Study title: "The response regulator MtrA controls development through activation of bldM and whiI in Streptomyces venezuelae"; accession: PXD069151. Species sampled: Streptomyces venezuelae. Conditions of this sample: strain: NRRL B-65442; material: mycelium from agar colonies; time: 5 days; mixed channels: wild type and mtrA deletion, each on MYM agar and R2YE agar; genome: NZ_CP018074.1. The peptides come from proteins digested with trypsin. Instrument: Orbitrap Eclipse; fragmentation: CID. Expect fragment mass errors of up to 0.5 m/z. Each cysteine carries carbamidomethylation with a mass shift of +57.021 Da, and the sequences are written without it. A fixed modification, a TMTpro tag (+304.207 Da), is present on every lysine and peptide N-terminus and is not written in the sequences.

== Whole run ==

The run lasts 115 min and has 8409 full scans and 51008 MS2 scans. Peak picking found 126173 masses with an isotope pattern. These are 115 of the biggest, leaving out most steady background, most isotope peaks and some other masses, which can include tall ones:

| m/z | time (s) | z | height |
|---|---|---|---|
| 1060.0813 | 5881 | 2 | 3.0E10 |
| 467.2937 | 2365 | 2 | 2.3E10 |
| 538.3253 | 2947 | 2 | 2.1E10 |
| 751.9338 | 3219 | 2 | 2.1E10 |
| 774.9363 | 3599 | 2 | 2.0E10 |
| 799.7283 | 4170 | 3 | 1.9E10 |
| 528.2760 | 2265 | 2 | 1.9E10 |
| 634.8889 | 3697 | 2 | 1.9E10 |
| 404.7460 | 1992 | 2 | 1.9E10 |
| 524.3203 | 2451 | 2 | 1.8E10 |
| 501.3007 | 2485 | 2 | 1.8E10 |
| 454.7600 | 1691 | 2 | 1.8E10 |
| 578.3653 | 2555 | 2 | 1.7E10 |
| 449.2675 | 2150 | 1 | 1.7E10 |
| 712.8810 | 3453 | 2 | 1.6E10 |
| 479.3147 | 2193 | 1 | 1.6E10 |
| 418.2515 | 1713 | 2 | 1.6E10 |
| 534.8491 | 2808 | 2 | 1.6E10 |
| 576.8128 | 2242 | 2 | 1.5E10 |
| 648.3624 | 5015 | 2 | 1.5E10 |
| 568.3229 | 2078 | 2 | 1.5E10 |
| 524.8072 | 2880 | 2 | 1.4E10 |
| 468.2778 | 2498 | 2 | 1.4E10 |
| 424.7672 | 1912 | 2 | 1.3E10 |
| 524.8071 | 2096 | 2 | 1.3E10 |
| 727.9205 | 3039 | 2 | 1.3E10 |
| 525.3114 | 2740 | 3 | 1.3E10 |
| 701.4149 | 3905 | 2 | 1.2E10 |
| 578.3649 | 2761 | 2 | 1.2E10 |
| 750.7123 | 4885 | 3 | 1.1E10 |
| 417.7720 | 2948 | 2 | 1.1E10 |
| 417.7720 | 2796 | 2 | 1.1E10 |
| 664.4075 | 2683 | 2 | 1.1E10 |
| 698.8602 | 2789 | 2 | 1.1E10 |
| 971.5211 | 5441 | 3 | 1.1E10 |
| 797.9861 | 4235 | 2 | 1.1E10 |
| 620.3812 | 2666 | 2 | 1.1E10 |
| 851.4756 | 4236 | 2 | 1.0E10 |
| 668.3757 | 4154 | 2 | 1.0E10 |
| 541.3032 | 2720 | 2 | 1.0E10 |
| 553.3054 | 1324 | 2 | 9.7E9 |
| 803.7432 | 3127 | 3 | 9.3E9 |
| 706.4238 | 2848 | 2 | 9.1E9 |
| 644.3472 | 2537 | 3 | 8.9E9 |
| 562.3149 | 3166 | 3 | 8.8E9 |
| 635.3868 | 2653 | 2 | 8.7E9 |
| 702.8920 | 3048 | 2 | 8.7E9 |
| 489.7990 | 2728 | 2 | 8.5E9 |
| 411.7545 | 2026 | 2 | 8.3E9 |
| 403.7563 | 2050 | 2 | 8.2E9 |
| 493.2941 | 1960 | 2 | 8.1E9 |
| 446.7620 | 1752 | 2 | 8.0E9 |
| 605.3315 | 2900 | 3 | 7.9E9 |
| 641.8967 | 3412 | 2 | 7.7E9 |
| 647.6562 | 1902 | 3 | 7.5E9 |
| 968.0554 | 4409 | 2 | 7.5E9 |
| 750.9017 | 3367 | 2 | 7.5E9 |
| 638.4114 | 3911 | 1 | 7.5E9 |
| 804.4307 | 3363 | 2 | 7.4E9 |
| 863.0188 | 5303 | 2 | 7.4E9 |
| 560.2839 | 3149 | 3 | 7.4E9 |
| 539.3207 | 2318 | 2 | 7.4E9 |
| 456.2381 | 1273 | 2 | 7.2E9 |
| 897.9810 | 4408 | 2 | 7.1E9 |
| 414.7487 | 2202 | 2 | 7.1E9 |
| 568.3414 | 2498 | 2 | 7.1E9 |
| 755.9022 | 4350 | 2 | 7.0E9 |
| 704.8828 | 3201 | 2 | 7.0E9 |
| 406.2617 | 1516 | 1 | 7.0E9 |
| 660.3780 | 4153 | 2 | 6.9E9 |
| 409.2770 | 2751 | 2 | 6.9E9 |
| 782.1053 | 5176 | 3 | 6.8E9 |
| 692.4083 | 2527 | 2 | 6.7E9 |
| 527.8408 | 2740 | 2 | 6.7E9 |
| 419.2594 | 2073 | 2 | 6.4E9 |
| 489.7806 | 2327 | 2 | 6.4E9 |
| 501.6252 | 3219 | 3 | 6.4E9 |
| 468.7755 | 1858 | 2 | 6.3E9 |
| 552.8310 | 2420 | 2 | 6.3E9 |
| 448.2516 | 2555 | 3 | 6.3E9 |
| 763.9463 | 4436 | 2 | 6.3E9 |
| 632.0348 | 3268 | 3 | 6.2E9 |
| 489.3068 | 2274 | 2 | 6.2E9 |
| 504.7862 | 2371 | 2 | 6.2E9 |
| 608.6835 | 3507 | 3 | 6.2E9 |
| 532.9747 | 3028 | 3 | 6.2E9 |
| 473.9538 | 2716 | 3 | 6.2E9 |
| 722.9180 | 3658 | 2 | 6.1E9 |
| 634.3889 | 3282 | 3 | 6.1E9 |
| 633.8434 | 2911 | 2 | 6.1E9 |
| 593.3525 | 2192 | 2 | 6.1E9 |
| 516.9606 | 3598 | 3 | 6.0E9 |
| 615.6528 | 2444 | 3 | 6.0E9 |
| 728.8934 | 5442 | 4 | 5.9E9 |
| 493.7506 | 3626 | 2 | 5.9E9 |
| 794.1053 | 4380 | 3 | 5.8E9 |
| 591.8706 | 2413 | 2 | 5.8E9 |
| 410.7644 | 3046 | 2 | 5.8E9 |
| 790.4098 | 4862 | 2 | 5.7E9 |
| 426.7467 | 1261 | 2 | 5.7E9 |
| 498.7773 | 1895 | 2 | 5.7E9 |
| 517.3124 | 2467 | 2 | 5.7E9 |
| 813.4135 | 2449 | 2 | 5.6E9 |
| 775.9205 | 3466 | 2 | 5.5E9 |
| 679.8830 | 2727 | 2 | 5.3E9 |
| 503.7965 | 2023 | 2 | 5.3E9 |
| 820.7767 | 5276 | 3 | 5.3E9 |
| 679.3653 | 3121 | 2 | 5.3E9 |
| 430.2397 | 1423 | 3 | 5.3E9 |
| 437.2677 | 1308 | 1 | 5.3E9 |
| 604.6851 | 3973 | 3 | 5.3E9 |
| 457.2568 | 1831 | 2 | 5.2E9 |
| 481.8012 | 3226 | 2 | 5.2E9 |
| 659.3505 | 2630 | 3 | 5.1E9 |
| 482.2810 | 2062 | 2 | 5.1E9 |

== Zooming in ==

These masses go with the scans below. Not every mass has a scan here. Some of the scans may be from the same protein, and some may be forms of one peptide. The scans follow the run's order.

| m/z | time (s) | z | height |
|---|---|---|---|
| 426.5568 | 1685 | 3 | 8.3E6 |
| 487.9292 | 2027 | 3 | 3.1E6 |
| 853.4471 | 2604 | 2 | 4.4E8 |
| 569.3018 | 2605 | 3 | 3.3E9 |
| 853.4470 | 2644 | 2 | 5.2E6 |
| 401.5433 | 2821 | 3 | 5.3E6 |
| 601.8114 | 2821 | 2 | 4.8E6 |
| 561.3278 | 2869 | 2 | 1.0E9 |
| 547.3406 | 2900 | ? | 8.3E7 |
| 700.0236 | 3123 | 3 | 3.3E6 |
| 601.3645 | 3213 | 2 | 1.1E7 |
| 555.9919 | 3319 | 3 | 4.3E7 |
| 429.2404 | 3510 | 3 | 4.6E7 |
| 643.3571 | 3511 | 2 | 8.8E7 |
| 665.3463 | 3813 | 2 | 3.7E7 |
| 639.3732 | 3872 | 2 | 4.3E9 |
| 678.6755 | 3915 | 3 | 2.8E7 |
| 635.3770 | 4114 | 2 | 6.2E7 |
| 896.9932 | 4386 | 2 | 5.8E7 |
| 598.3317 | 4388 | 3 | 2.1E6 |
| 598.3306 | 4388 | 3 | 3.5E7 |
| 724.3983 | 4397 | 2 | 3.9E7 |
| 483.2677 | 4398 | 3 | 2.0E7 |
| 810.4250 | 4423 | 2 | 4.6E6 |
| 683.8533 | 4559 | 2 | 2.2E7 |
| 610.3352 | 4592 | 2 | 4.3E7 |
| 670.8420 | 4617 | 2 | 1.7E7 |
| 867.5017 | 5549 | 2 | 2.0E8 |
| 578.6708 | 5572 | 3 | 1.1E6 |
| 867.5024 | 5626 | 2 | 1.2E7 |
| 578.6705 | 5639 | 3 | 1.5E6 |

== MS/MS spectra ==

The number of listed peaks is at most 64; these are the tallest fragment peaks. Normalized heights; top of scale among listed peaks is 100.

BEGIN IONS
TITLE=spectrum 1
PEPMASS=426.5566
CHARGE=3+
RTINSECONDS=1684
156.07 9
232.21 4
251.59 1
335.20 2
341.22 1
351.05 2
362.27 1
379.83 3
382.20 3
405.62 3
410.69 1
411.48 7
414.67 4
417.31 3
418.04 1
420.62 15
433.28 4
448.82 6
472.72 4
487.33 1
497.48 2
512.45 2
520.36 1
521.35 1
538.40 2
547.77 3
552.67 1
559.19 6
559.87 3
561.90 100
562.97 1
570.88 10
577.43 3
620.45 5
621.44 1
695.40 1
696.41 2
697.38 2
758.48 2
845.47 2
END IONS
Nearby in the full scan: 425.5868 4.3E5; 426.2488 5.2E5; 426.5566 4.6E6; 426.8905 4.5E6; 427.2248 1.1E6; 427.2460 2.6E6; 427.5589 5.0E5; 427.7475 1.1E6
Labelled peaks: 156.07 [y1], 379.83 [y6^2], 382.20 [y3], 420.62 [precursor-18^3], 433.28 [b2], 448.82 [b6^2], 497.48 [b7^2], 561.90 [b8^2], 577.43 [b4]
Candidate: GASGYRPEH (very strong, 99%)

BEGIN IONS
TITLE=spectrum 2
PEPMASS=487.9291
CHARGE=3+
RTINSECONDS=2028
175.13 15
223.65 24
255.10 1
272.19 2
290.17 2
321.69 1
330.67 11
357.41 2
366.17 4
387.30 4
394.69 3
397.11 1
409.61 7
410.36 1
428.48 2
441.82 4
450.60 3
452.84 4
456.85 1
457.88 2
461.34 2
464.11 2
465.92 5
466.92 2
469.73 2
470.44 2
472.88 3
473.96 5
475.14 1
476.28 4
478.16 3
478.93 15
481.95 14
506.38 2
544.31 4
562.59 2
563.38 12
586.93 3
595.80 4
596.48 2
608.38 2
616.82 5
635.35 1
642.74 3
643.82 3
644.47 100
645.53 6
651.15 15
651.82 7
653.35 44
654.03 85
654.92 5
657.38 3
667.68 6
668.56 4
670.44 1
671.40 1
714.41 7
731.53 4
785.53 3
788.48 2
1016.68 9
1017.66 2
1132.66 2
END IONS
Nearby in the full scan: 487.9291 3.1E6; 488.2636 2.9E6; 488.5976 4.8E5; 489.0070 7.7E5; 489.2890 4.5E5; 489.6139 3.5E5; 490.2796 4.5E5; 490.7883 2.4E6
Labelled peaks: 175.13 [y1], 223.65 [y3^2], 290.17 [y2], 330.67 [b5^2], 478.93 [y9^2], 481.95 [precursor-18^3], 506.38 [b3], 544.31 [y4-17], 563.38 [b4], 586.93 [b10^2], 644.47 [b11^2], 714.41 [y6-17], 785.53 [y7-17], 788.48 [b7], 1016.68 [b9], 1017.66 [b9+i]
Candidate: SGGGPAGLDRDR (very strong, 99%)

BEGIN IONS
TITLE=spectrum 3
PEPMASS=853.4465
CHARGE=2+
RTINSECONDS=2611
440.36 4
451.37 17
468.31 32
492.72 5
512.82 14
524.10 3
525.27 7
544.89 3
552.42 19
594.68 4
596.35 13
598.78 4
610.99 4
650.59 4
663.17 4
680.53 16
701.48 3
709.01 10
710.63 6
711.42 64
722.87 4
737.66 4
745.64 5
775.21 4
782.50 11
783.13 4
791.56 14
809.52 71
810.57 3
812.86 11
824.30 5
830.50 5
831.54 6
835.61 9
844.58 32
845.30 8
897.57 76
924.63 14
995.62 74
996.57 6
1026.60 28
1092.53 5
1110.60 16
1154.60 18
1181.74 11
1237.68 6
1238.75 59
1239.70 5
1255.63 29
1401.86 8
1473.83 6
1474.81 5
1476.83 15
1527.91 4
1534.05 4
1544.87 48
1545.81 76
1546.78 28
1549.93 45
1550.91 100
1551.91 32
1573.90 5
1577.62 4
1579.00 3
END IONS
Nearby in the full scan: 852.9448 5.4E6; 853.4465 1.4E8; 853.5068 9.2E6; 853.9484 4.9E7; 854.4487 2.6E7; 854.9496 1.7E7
Labelled peaks: 451.37 [y1], 552.42 [y2], 596.35 [b3], 680.53 [y3], 711.42 [b4], 782.50 [b5], 791.56 [y4-18], 809.52 [y4], 810.57 [y4+i], 844.58 [precursor-18^2], 897.57 [b6], 924.63 [y5], 995.62 [y6], 996.57 [y6+i], 1026.60 [b7], 1092.53 [y7-18], 1110.60 [y7], 1154.60 [b8], 1255.63 [b9]
Candidate: FGSDADEQTK (very strong, 99%)

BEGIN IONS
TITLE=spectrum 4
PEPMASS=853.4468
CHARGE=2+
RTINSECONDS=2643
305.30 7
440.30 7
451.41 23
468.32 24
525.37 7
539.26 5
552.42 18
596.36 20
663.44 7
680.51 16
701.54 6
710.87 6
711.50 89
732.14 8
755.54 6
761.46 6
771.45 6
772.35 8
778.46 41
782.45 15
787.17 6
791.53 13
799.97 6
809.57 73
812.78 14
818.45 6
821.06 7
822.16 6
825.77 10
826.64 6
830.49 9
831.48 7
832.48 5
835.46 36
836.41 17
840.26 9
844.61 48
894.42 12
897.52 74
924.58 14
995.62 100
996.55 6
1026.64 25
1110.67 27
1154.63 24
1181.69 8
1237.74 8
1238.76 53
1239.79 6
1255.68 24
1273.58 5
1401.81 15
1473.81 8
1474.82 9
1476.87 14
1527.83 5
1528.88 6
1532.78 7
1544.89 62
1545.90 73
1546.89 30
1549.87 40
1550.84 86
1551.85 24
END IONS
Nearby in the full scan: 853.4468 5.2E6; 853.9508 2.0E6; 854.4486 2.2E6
The same precursor as scan 3. Shared peaks include scan 3's b9, y1, y2, y3, y4, y5, y6 and y7.
Labelled peaks: 451.41 [y1], 552.42 [y2], 596.36 [b3], 663.44 [y3-17], 680.51 [y3], 711.50 [b4], 782.45 [b5], 791.53 [y4-18], 809.57 [y4], 844.61 [precursor-18^2], 897.52 [b6], 924.58 [y5], 995.62 [y6], 996.55 [y6+i], 1026.64 [b7], 1110.67 [y7], 1154.63 [b8], 1237.74 [b9-18 or y9-17], 1255.68 [b9]
Candidate: FGSDADEQTK (very strong, 99%)

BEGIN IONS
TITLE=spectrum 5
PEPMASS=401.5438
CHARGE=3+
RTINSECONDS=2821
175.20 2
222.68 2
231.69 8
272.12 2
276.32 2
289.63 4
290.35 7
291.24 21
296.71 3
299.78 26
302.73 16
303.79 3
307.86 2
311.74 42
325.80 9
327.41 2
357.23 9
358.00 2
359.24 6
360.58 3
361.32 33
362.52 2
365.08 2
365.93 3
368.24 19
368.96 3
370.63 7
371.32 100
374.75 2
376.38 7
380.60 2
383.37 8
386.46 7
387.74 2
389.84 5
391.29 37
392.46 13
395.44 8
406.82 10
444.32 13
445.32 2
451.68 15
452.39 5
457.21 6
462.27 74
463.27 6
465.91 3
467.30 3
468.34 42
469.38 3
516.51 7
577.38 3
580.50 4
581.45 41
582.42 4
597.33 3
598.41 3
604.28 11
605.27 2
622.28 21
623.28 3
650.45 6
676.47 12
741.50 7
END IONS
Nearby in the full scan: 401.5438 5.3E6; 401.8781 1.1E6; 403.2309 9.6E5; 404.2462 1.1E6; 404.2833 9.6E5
Labelled peaks: 175.20 [y1], 231.69 [y4^2], 290.35 [y2], 291.24 [b2^2], 302.73 [y5-18^2], 311.74 [y5^2], 368.24 [y6^2], 371.32 [b3^2], 391.29 [y3], 392.46 [y3+i], 406.82 [b4^2], 444.32 [y4-18], 445.32 [y4-18+i], 462.27 [y4], 463.27 [y4+i], 468.34 [b1], 469.38 [b1+i], 581.45 [b2], 582.42 [b2+i], 604.28 [y5-18], 622.28 [y5], 623.28 [y5+i], 741.50 [b3]
Candidate: YLCATDR (very strong, 99%)

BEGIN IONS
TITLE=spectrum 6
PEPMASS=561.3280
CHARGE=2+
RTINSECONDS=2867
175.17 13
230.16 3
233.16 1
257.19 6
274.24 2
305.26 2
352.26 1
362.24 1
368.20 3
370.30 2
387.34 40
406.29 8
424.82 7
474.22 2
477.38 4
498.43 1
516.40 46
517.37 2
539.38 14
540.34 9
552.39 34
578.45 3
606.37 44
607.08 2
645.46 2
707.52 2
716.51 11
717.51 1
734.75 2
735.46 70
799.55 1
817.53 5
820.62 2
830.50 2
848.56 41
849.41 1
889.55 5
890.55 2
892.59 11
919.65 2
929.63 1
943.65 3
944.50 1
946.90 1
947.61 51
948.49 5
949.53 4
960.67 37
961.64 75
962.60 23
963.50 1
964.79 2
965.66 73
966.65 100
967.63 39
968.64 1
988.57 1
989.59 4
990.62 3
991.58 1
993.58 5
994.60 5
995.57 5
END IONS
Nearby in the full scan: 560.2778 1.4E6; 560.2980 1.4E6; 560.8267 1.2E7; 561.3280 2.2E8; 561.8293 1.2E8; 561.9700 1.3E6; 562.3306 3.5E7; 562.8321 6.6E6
Labelled peaks: 175.17 [y1], 257.19 [y2-17], 274.24 [y2], 387.34 [y3], 406.29 [b1], 477.38 [b2], 516.40 [y4], 517.37 [y4+i], 552.39 [precursor-18^2], 578.45 [a3], 606.37 [b3], 645.46 [y5], 707.52 [a4], 716.51 [y6], 735.46 [b4], 848.56 [b5], 849.41 [b5+i], 919.65 [a6], 947.61 [b6], 948.49 [b6+i]
Candidate: TAEELVR (weak, 50%); or TAEEIVR (weak, 50%)
The sequence fits with Ile and with Leu.

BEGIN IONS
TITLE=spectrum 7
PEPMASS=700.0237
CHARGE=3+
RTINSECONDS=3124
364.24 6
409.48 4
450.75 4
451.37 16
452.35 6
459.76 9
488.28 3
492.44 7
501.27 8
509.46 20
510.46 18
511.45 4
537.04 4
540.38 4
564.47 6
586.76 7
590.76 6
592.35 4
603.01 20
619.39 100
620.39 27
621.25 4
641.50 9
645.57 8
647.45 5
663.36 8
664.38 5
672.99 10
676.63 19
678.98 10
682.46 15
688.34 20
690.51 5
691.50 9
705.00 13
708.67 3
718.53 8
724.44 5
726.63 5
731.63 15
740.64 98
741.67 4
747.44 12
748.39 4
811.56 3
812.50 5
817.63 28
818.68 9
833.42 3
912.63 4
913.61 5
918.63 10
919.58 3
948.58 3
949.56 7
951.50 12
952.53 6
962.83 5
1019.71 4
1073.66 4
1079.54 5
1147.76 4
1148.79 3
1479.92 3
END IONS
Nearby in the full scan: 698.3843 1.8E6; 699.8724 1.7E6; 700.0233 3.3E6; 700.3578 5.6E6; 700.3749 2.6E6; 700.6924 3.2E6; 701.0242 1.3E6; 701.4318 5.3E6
Labelled peaks: 488.28 [y4-18], 540.38 [y10^2], 590.76 [y11^2], 603.01 [b10^2], 641.50 [y12^2], 647.45 [b4], 676.63 [b11^2], 705.00 [b12^2], 718.53 [b5], 726.63 [y14^2], 747.44 [y7], 812.50 [y16^2], 817.63 [b6], 818.68 [b6+i], 918.63 [b7], 919.58 [b7+i], 951.50 [y9], 952.53 [y9+i], 1019.71 [b8], 1079.54 [y10], 1147.76 [b9], 1148.79 [b9+i]
Candidate: LGTAAVTTQGM(ox)GSPEMAR (strong, 95%)

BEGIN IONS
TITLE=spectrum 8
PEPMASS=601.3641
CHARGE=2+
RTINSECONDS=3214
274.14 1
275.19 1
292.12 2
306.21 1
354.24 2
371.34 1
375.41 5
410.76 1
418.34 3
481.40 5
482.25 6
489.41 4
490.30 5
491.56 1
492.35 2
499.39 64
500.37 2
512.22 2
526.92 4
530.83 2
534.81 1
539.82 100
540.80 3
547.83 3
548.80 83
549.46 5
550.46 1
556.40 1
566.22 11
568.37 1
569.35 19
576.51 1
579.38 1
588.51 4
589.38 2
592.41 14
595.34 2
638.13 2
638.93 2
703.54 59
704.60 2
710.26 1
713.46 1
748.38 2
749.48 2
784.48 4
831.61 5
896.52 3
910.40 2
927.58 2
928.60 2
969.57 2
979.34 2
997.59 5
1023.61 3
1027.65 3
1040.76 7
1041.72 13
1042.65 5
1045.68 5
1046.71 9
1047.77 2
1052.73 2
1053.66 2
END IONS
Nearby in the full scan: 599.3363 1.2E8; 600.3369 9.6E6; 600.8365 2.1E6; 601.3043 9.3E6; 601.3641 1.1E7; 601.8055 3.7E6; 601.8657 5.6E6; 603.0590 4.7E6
Labelled peaks: 418.34 [b1], 481.40 [y4-18], 489.41 [b2], 499.39 [y4], 500.37 [y4+i], 588.51 [b3], 592.41 [precursor-18^2], 703.54 [b4], 704.60 [b4+i], 784.48 [y7], 831.61 [b5], 928.60 [b6], 1027.65 [b7]
Candidate: LAVDQPVR (very strong, 99%)

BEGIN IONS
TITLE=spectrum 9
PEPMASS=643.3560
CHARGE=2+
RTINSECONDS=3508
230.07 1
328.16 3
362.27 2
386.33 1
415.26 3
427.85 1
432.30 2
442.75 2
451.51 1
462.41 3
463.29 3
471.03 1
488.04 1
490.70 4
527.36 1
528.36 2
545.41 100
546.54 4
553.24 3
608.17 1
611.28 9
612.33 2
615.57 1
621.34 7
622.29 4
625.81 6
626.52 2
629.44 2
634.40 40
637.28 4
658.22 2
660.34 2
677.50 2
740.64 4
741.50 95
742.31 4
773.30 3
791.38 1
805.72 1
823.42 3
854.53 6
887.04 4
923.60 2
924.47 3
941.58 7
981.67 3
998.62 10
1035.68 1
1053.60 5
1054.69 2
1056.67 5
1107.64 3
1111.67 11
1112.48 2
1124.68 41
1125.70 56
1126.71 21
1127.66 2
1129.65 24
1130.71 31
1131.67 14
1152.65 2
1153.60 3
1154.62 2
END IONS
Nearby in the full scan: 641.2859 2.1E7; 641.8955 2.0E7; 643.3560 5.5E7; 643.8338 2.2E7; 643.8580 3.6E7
Labelled peaks: 415.26 [y4-17], 463.29 [b2], 545.41 [y5], 546.54 [y5+i], 634.40 [precursor-18^2], 660.34 [y6], 741.50 [b4], 742.31 [b4+i], 823.42 [y7], 854.53 [b5], 923.60 [b6-18], 924.47 [y8], 941.58 [b6], 998.62 [b7], 1111.67 [b8], 1112.48 [b8+i]
Candidate: GTYDLSGLR (very strong, 99%)

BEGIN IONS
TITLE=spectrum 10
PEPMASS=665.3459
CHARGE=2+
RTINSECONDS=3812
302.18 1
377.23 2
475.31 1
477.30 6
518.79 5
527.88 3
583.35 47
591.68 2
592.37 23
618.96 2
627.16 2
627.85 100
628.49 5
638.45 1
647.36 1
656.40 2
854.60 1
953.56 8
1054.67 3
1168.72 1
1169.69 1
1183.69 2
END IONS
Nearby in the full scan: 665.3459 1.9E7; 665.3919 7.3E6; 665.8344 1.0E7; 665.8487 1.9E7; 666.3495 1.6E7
Labelled peaks: 377.23 [y4], 592.37 [b8^2], 638.45 [b3], 656.40 [precursor-18^2], 854.60 [b5], 953.56 [b6], 1054.67 [b7], 1183.69 [b8]
Candidate: GIYTDVTEAG (strong, 90%)

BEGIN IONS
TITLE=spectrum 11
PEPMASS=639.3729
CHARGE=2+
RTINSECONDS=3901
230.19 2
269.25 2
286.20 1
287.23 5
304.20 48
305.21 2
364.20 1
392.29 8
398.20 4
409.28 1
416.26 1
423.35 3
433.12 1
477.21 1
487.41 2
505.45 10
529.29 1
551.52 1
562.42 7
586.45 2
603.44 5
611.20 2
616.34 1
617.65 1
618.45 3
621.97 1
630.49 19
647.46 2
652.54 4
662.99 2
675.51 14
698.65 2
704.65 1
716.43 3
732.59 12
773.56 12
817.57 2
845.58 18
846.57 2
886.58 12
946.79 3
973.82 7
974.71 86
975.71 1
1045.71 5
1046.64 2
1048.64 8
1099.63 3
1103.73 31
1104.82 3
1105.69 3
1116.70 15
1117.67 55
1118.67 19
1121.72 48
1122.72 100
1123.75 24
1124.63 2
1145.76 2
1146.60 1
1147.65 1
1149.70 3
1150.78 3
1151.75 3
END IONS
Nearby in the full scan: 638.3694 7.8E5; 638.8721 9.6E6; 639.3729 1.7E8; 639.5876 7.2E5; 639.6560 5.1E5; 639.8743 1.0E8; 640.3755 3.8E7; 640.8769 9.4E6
Labelled peaks: 287.23 [y2-17], 304.20 [y2], 392.29 [b1], 505.45 [b2], 562.42 [b3], 603.44 [y5], 630.49 [precursor-18^2], 647.46 [a4], 675.51 [b4], 716.43 [y6], 732.59 [b5], 773.56 [y7], 845.58 [b6], 846.57 [b6+i], 886.58 [y8], 974.71 [b7], 975.71 [b7+i], 1103.73 [b8], 1104.82 [b8+i]
Candidate: SLGLGLEER (very strong, 99%)

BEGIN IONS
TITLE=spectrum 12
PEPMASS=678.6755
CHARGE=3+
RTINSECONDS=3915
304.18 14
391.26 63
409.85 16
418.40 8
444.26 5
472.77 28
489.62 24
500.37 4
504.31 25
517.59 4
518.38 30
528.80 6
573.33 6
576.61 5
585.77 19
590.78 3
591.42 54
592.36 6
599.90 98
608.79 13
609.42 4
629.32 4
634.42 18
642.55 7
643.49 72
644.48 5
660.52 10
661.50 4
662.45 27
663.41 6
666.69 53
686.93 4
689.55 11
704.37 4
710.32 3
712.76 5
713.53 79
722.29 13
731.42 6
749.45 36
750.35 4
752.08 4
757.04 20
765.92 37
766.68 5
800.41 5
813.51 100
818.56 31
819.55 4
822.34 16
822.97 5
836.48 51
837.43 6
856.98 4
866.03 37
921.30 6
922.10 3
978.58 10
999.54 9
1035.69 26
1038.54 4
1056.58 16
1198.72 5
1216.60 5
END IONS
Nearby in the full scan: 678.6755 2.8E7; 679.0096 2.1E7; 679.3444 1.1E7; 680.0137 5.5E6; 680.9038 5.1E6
Labelled peaks: 304.18 [y2], 391.26 [y3], 409.85 [y8-18^2 or b5^2], 500.37 [y9^2], 504.31 [y4], 518.38 [b7^2], 528.80 [y10^2], 573.33 [y5-18], 591.42 [y5], 592.36 [y5+i], 599.90 [b8^2], 608.79 [y11^2], 634.42 [b9-18^2], 643.49 [b9^2], 662.45 [y6], 663.41 [y6+i], 686.93 [b10^2], 689.55 [b4], 713.53 [b11-18^2], 722.29 [b11^2], 731.42 [y7-18], 749.45 [y7], 750.35 [y7+i], 757.04 [b12-18^2], 765.92 [b12^2], 813.51 [b13-18^2], 818.56 [b5], 819.55 [b5+i], 822.34 [b13^2], 836.48 [y8], 837.43 [y8+i], 856.98 [b14-18^2], 866.03 [b14^2], 978.58 [b6], 999.54 [y9], 1035.69 [b7], 1038.54 [y10-18], 1056.58 [y10], 1198.72 [b8], 1216.60 [y11]
Candidate: AISLECGYSSASLSER (very strong, 99%)

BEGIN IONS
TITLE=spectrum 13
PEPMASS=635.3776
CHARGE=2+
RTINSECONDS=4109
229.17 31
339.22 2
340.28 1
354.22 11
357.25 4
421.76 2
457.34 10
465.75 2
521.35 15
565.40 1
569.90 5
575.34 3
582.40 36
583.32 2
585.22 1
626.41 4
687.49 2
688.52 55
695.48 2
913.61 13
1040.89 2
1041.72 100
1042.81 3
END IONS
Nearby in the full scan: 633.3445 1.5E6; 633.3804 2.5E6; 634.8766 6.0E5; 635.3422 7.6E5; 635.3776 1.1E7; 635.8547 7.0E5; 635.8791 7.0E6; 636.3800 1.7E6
Labelled peaks: 229.17 [y2], 339.22 [y3-18], 357.25 [y3], 565.40 [y6-17], 575.34 [b3], 582.40 [y6], 583.32 [y6+i], 626.41 [precursor-18^2], 688.52 [b4], 695.48 [y7], 913.61 [b7], 1041.72 [b8], 1042.81 [b8+i]
Candidate: AAQLPGAQPI (strong, 90%)

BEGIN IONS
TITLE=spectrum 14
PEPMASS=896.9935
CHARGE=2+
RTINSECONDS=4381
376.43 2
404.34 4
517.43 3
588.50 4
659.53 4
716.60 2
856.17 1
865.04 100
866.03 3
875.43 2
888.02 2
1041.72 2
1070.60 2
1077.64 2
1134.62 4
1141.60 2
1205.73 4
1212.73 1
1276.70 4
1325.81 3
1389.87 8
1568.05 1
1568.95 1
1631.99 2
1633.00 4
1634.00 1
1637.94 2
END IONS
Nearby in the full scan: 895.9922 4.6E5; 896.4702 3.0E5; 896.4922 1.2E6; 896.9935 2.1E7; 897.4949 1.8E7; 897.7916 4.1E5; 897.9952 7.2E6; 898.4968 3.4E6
Labelled peaks: 376.43 [a1], 404.34 [b1], 517.43 [b2], 588.50 [b3], 659.53 [b4], 716.60 [b5], 888.02 [precursor-18^2], 1041.72 [b8], 1077.64 [y9], 1134.62 [y10], 1205.73 [y11], 1276.70 [y12], 1389.87 [y13]
Candidate: VLAAGPVEM(ox)ELTSR (strong, 90%)

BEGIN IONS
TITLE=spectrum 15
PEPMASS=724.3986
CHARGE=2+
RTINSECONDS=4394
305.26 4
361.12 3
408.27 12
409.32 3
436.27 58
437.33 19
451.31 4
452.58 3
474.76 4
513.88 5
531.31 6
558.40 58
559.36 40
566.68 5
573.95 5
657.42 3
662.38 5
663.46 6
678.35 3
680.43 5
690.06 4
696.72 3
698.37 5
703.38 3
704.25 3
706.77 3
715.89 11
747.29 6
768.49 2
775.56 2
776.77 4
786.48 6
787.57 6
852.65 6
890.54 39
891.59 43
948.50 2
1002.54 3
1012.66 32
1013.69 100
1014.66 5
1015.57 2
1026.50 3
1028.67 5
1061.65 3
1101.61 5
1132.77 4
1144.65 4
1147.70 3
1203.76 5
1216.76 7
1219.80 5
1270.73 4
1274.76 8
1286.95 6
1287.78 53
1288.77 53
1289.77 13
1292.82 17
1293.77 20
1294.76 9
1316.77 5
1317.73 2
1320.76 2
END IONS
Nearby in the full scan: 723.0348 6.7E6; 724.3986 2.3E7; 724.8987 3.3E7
Labelled peaks: 408.27 [a1], 436.27 [b1], 437.33 [b1+i], 558.40 [y6], 662.38 [b3], 768.49 [y8-18], 775.56 [b4], 786.48 [y8], 890.54 [b5], 1012.66 [y10]
Candidate: MPELDGLAAAR (strong, 90%)

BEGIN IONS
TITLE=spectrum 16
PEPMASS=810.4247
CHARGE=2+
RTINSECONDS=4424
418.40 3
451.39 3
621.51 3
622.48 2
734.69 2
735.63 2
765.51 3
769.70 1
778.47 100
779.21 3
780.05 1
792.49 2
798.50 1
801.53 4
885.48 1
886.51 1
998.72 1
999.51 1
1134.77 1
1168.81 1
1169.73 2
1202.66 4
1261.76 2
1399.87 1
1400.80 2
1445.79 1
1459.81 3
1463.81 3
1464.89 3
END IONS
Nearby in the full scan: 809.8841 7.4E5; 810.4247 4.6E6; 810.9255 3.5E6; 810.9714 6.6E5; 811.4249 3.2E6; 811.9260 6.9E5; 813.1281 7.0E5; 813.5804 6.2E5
Labelled peaks: 418.40 [b1], 801.53 [precursor-18^2], 1202.66 [y9], 1261.76 [b7], 1445.79 [b9]
Candidate: LQM(ox)EYFELAR (moderate, 65%)

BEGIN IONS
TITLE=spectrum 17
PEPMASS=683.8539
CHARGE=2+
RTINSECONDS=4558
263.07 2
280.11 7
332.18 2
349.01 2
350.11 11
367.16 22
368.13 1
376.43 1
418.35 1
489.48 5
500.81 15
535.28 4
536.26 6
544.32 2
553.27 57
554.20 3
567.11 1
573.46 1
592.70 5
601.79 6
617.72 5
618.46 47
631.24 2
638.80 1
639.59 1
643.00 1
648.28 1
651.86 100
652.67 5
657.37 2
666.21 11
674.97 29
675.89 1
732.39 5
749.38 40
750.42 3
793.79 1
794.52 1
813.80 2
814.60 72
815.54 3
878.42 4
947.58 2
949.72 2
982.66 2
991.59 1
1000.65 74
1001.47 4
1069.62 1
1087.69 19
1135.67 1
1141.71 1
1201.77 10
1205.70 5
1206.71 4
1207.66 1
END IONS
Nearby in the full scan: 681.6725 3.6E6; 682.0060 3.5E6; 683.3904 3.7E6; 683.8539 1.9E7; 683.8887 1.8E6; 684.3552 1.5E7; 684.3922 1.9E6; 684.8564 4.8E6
Labelled peaks: 263.07 [y2-17], 280.11 [y2], 350.11 [y3-17], 367.16 [y3], 368.13 [y3+i], 489.48 [b2], 535.28 [y4-18], 536.26 [y4-17], 553.27 [y4], 554.20 [y4+i], 618.46 [b3], 674.97 [precursor-18^2], 732.39 [y6-17], 749.38 [y6], 750.42 [y6+i], 814.60 [b5], 815.54 [b5+i], 878.42 [y7], 1000.65 [b6], 1001.47 [b6+i], 1087.69 [b7], 1201.77 [b8]
Candidate: ALEPVWSNM(ox) (very strong, 99%)

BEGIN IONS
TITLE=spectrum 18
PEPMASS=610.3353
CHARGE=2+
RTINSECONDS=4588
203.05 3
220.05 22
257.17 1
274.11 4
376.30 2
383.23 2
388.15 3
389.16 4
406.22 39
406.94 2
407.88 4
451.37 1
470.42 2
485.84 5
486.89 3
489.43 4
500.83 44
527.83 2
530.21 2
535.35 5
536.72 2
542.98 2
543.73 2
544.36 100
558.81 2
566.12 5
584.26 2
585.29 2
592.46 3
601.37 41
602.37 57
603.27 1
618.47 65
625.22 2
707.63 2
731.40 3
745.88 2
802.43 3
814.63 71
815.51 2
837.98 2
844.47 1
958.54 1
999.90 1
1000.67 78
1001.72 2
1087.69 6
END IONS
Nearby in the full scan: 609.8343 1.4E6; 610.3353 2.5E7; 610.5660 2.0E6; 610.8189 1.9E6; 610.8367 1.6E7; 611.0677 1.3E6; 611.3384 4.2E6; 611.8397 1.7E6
Against scan 17, the neutral mass is about 147.04 Da lighter. The peaks in common include scan 17's b2, b3, b5, b6 and b7. Moved by the same mass: scan 17's y3 to 220.05 (y2 here), y4 to 406.22 (y3 here), y6 to 602.37 (y5 here), y7 to 731.40 (y6 here).
Labelled peaks: 203.05 [y2-17], 220.05 [y2], 376.30 [b1], 388.15 [y3-18], 389.16 [y3-17], 406.22 [y3], 489.43 [b2], 584.26 [y5-18], 585.29 [y5-17], 601.37 [precursor-18^2], 602.37 [y5], 603.27 [y5+i], 618.47 [b3], 731.40 [y6], 814.63 [b5], 815.51 [b5+i], 1000.67 [b6], 1001.72 [b6+i], 1087.69 [b7]
Candidate: ALEPVWSN (very strong, 99%)

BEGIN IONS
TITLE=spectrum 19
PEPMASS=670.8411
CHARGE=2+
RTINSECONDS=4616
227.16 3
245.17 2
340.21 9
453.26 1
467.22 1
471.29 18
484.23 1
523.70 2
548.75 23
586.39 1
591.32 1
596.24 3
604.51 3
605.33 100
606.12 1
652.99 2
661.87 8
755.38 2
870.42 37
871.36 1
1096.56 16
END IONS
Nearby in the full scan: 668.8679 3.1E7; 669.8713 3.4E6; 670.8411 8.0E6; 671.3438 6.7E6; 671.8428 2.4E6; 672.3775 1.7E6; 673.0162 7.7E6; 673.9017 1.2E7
Labelled peaks: 227.16 [y2-18], 245.17 [y2], 453.26 [y4-18], 471.29 [y4], 661.87 [precursor-18^2], 755.38 [b4], 870.42 [b5], 871.36 [b5+i], 1096.56 [b7]
Candidate: AM(ox)MTDPELL (moderate, 65%); or AMM(ox)TDPELL (very weak, 25%)
These differ only in where the modification sits.

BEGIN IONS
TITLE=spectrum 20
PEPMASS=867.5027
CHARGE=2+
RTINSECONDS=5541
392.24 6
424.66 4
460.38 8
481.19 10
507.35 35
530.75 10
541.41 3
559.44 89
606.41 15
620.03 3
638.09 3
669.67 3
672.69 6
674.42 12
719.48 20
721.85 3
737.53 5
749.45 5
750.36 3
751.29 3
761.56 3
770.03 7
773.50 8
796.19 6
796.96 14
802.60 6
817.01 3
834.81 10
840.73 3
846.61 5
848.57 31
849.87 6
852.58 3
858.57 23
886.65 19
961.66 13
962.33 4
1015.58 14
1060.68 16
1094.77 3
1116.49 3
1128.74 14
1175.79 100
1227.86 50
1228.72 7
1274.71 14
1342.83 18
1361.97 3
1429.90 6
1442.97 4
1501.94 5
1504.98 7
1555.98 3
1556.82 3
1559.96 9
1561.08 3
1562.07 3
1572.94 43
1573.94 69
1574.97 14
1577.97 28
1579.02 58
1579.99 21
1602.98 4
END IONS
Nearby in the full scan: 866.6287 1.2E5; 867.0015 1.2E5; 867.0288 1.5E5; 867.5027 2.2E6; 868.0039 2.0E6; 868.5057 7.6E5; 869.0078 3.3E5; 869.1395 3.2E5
Labelled peaks: 392.24 [b1], 460.38 [y4], 507.35 [b2], 541.41 [y5-18], 559.44 [y5], 606.41 [b3], 674.42 [y6], 719.48 [b4], 773.50 [y7], 848.57 [b5], 858.57 [precursor-18^2], 886.65 [y8], 961.66 [b6], 1015.58 [y9], 1060.68 [b7], 1128.74 [y10], 1175.79 [b8], 1227.86 [y11], 1228.72 [y11+i], 1274.71 [b9], 1342.83 [y12], 1361.97 [b10], 1442.97 [b11-18], 1559.96 [b12], 1561.08 [b12+i]
Candidate: SDVLELVDVSVVR (very strong, 99%)

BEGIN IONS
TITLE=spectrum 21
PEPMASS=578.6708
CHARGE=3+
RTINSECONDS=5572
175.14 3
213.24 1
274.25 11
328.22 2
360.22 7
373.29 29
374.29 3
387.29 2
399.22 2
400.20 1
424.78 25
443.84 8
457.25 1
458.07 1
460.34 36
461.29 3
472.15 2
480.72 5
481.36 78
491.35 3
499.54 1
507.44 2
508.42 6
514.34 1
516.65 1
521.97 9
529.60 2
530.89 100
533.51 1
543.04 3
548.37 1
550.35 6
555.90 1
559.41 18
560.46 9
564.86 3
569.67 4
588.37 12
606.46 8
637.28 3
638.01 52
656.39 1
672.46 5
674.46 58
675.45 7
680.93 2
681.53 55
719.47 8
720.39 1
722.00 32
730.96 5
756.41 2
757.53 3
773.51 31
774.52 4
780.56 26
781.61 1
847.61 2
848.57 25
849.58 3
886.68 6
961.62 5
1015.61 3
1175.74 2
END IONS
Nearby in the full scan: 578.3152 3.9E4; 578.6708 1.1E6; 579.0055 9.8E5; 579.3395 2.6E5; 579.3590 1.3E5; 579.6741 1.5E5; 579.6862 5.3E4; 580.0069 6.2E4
The same neutral mass as scan 20, in a different charge state. The peaks in common include scan 20's b6, b8, y4, y5, y6, y7, y8 and y9.
Labelled peaks: 175.14 [y1], 274.25 [y2], 373.29 [y3], 374.29 [y3+i], 424.78 [b5^2], 443.84 [y8^2], 460.34 [y4], 461.29 [y4+i], 481.36 [b6^2], 508.42 [y9^2], 521.97 [b7-18^2], 530.89 [b7^2], 559.41 [y5], 560.46 [y5+i], 564.86 [y10^2], 588.37 [b3-18 or b8^2], 606.46 [b3], 638.01 [b9^2], 674.46 [y6], 675.45 [y6+i], 681.53 [b10^2], 719.47 [b4], 720.39 [b4+i], 722.00 [b11-18^2], 730.96 [b11^2], 773.51 [y7], 774.52 [y7+i], 780.56 [b12^2], 848.57 [b5], 849.58 [b5+i], 886.68 [y8], 961.62 [b6], 1015.61 [y9], 1175.74 [b8]
Candidate: SDVLELVDVSVVR (very strong, 99%)

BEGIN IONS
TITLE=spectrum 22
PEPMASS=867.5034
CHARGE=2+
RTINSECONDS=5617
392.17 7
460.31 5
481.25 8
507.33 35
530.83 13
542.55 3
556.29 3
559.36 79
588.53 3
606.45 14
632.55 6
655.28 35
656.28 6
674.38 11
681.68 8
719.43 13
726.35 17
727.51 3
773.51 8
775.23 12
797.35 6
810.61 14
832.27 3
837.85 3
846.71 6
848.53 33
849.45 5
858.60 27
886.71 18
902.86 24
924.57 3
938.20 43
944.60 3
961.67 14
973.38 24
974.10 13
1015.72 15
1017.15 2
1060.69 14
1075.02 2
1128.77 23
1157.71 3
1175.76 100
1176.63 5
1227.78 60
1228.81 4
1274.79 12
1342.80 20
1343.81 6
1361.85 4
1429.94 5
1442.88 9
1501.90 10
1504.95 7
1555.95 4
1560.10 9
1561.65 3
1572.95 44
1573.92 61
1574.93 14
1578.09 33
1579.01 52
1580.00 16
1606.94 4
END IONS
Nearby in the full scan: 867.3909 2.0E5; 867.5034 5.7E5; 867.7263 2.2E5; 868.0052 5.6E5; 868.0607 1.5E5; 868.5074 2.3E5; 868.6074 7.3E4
Same precursor as scan 20. Shared peaks include scan 20's y5, y6, y7, y8, y9, y10, y11 and y12.
Labelled peaks: 460.31 [y4], 507.33 [b2], 542.55 [y5-17], 559.36 [y5], 588.53 [b3-18], 606.45 [b3], 674.38 [y6], 719.43 [b4], 773.51 [y7], 848.53 [b5], 849.45 [b5+i], 858.60 [precursor-18^2], 886.71 [y8], 944.60 [b6-17], 961.67 [b6], 1015.72 [y9], 1060.69 [b7], 1128.77 [y10], 1157.71 [b8-18], 1175.76 [b8], 1176.63 [b8+i], 1227.78 [y11], 1228.81 [y11+i], 1274.79 [b9], 1342.80 [y12], 1361.85 [b10], 1442.88 [b11-18], 1560.10 [b12]
Candidate: SDVLELVDVSVVR (very strong, 99%)

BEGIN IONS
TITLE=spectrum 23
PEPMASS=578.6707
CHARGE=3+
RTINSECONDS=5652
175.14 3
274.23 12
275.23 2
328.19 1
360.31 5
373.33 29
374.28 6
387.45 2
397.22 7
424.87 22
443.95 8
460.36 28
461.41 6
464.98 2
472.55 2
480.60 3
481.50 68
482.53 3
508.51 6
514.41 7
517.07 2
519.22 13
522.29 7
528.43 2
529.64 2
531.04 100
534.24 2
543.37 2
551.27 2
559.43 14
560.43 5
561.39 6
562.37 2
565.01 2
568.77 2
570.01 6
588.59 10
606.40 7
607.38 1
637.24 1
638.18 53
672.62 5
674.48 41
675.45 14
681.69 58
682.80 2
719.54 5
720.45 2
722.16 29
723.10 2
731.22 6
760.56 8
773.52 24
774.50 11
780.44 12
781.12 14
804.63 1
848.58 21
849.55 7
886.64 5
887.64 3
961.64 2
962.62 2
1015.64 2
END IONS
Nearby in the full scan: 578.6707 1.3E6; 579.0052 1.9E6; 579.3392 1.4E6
Same precursor as scan 21. Recurring here: that scan's y5, y6, y7, y8, y8^2, y9, y9^2 and y10^2.
Labelled peaks: 175.14 [y1], 274.23 [y2], 373.33 [y3], 374.28 [y3+i], 424.87 [b5^2], 443.95 [y8^2], 460.36 [y4], 461.41 [y4+i], 481.50 [b6^2], 508.51 [y9^2], 531.04 [b7^2], 559.43 [y5], 560.43 [y5+i], 565.01 [y10^2], 588.59 [b8^2], 606.40 [b3], 607.38 [b3+i], 638.18 [b9^2], 674.48 [y6], 675.45 [y6+i], 681.69 [b10^2], 719.54 [b4], 720.45 [b4+i], 722.16 [b11-18^2], 731.22 [b11^2], 773.52 [y7], 774.50 [y7+i], 780.44 [b12^2], 848.58 [b5], 849.55 [b5+i], 886.64 [y8], 887.64 [y8+i], 961.64 [b6], 962.62 [b6+i], 1015.64 [y9]
Candidate: SDVLELVDVSVVR (very strong, 99%)

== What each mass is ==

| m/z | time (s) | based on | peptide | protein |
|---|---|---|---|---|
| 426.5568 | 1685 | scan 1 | GASGYRPEH | glycerophosphodiester phosphodiesterase (A0A5P2B244) |
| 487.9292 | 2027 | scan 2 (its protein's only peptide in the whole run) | SGGGPAGLDRDR | TetR family transcriptional regulator (A0A5P2AS73) (rests on one peptide) |
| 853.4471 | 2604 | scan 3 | FGSDADEQTK | a variant or close relative of Proteasome accessory factor PafA2 (A0A5P2B497) |
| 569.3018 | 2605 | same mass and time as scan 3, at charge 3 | FGSDADEQTK | a variant or close relative of Proteasome accessory factor PafA2 (A0A5P2B497) |
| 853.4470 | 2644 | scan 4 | FGSDADEQTK | a variant or close relative of Proteasome accessory factor PafA2 (A0A5P2B497) |
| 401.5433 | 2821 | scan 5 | YLCATDR | MarR family transcriptional regulator (A0A5P2ASG9) |
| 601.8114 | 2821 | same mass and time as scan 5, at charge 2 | YLCATDR | MarR family transcriptional regulator (A0A5P2ASG9) |
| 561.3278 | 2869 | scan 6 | TAEELVR (I or L uncertain) | Proteasome accessory factor PafA2 (A0A5P2B497) |
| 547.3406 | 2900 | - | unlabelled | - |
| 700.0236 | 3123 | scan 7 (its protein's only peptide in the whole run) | LGTAAVTTQGM(ox)GSPEMAR | glyA (rests on one peptide) |
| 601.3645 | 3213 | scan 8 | LAVDQPVR | Proteasome accessory factor PafA2 (A0A5P2B497) |
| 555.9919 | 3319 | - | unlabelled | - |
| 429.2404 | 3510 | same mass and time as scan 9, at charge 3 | GTYDLSGLR | chdC |
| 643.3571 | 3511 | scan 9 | GTYDLSGLR | chdC |
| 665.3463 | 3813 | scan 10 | GIYTDVTEAG | MarR family transcriptional regulator (A0A5P2ASG9) |
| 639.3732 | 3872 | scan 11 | SLGLGLEER | glycerophosphodiester phosphodiesterase (A0A5P2B244) |
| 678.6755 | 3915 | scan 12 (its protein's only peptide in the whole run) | AISLECGYSSASLSER | MrfA-like Zn-binding domain-containing protein (A0A5P2DSM3) (rests on one peptide) |
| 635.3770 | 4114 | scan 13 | AAQLPGAQPI | Proteasome accessory factor PafA2 (A0A5P2B497) |
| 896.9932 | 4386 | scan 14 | VLAAGPVEM(ox)ELTSR | Iron ABC transporter ATP-binding protein (A0A5P2AXH6) |
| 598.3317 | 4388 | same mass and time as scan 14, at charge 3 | VLAAGPVEM(ox)ELTSR | Iron ABC transporter ATP-binding protein (A0A5P2AXH6) |
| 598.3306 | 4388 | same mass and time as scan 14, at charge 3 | VLAAGPVEM(ox)ELTSR | Iron ABC transporter ATP-binding protein (A0A5P2AXH6) |
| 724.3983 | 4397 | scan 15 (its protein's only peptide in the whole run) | MPELDGLAAAR | DNA-binding response regulator (A0A5P2B258) (rests on one peptide) |
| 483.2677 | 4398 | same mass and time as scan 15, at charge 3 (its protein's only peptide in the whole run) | MPELDGLAAAR | DNA-binding response regulator (A0A5P2B258) (rests on one peptide) |
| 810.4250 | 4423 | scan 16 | LQM(ox)EYFELAR (uncertain) | Proteasome accessory factor PafA2 (A0A5P2B497), if the peptide is right |
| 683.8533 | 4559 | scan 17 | ALEPVWSNM(ox) | chdC |
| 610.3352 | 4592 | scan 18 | ALEPVWSN | chdC |
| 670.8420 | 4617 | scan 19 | AM(ox)MTDPELL (site uncertain) | Iron ABC transporter ATP-binding protein (A0A5P2AXH6) |
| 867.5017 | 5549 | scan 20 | SDVLELVDVSVVR | Iron ABC transporter ATP-binding protein (A0A5P2AXH6) |
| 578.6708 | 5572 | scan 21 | SDVLELVDVSVVR | Iron ABC transporter ATP-binding protein (A0A5P2AXH6) |
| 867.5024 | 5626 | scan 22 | SDVLELVDVSVVR | Iron ABC transporter ATP-binding protein (A0A5P2AXH6) |
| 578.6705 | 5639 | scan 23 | SDVLELVDVSVVR | Iron ABC transporter ATP-binding protein (A0A5P2AXH6) |

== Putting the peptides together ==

- Scans 1 and 11: 2 peptides of glycerophosphodiester phosphodiesterase (DEJ46_32240, A0A5P2B244). These scans cover residues 62-70 and 205-213 of its 390 residues.
- Scans 3, 4, 6, 8 and 13: 4 peptides of Proteasome accessory factor PafA2 (DEJ46_31815, A0A5P2B497) or of its close relatives. Scan 16 may belong here too.
- Scans 5 and 10: 2 peptides of MarR family transcriptional regulator (DEJ46_19610, A0A5P2ASG9). These scans cover residues 93-99 and 101-110 of its 152 residues.
- Scans 9, 17 and 18: 3 peptides of Coproheme decarboxylase (chdC, A0A5P2AQV4). These scans cover residues 62-70 and 102-110 of its 237 residues.
- Scans 14, 19, 20, 21, 22 and 23: 3 peptides of Iron ABC transporter ATP-binding protein (DEJ46_30850, A0A5P2AXH6). These scans cover residues 2-14, 159-167 and 225-238 of its 265 residues.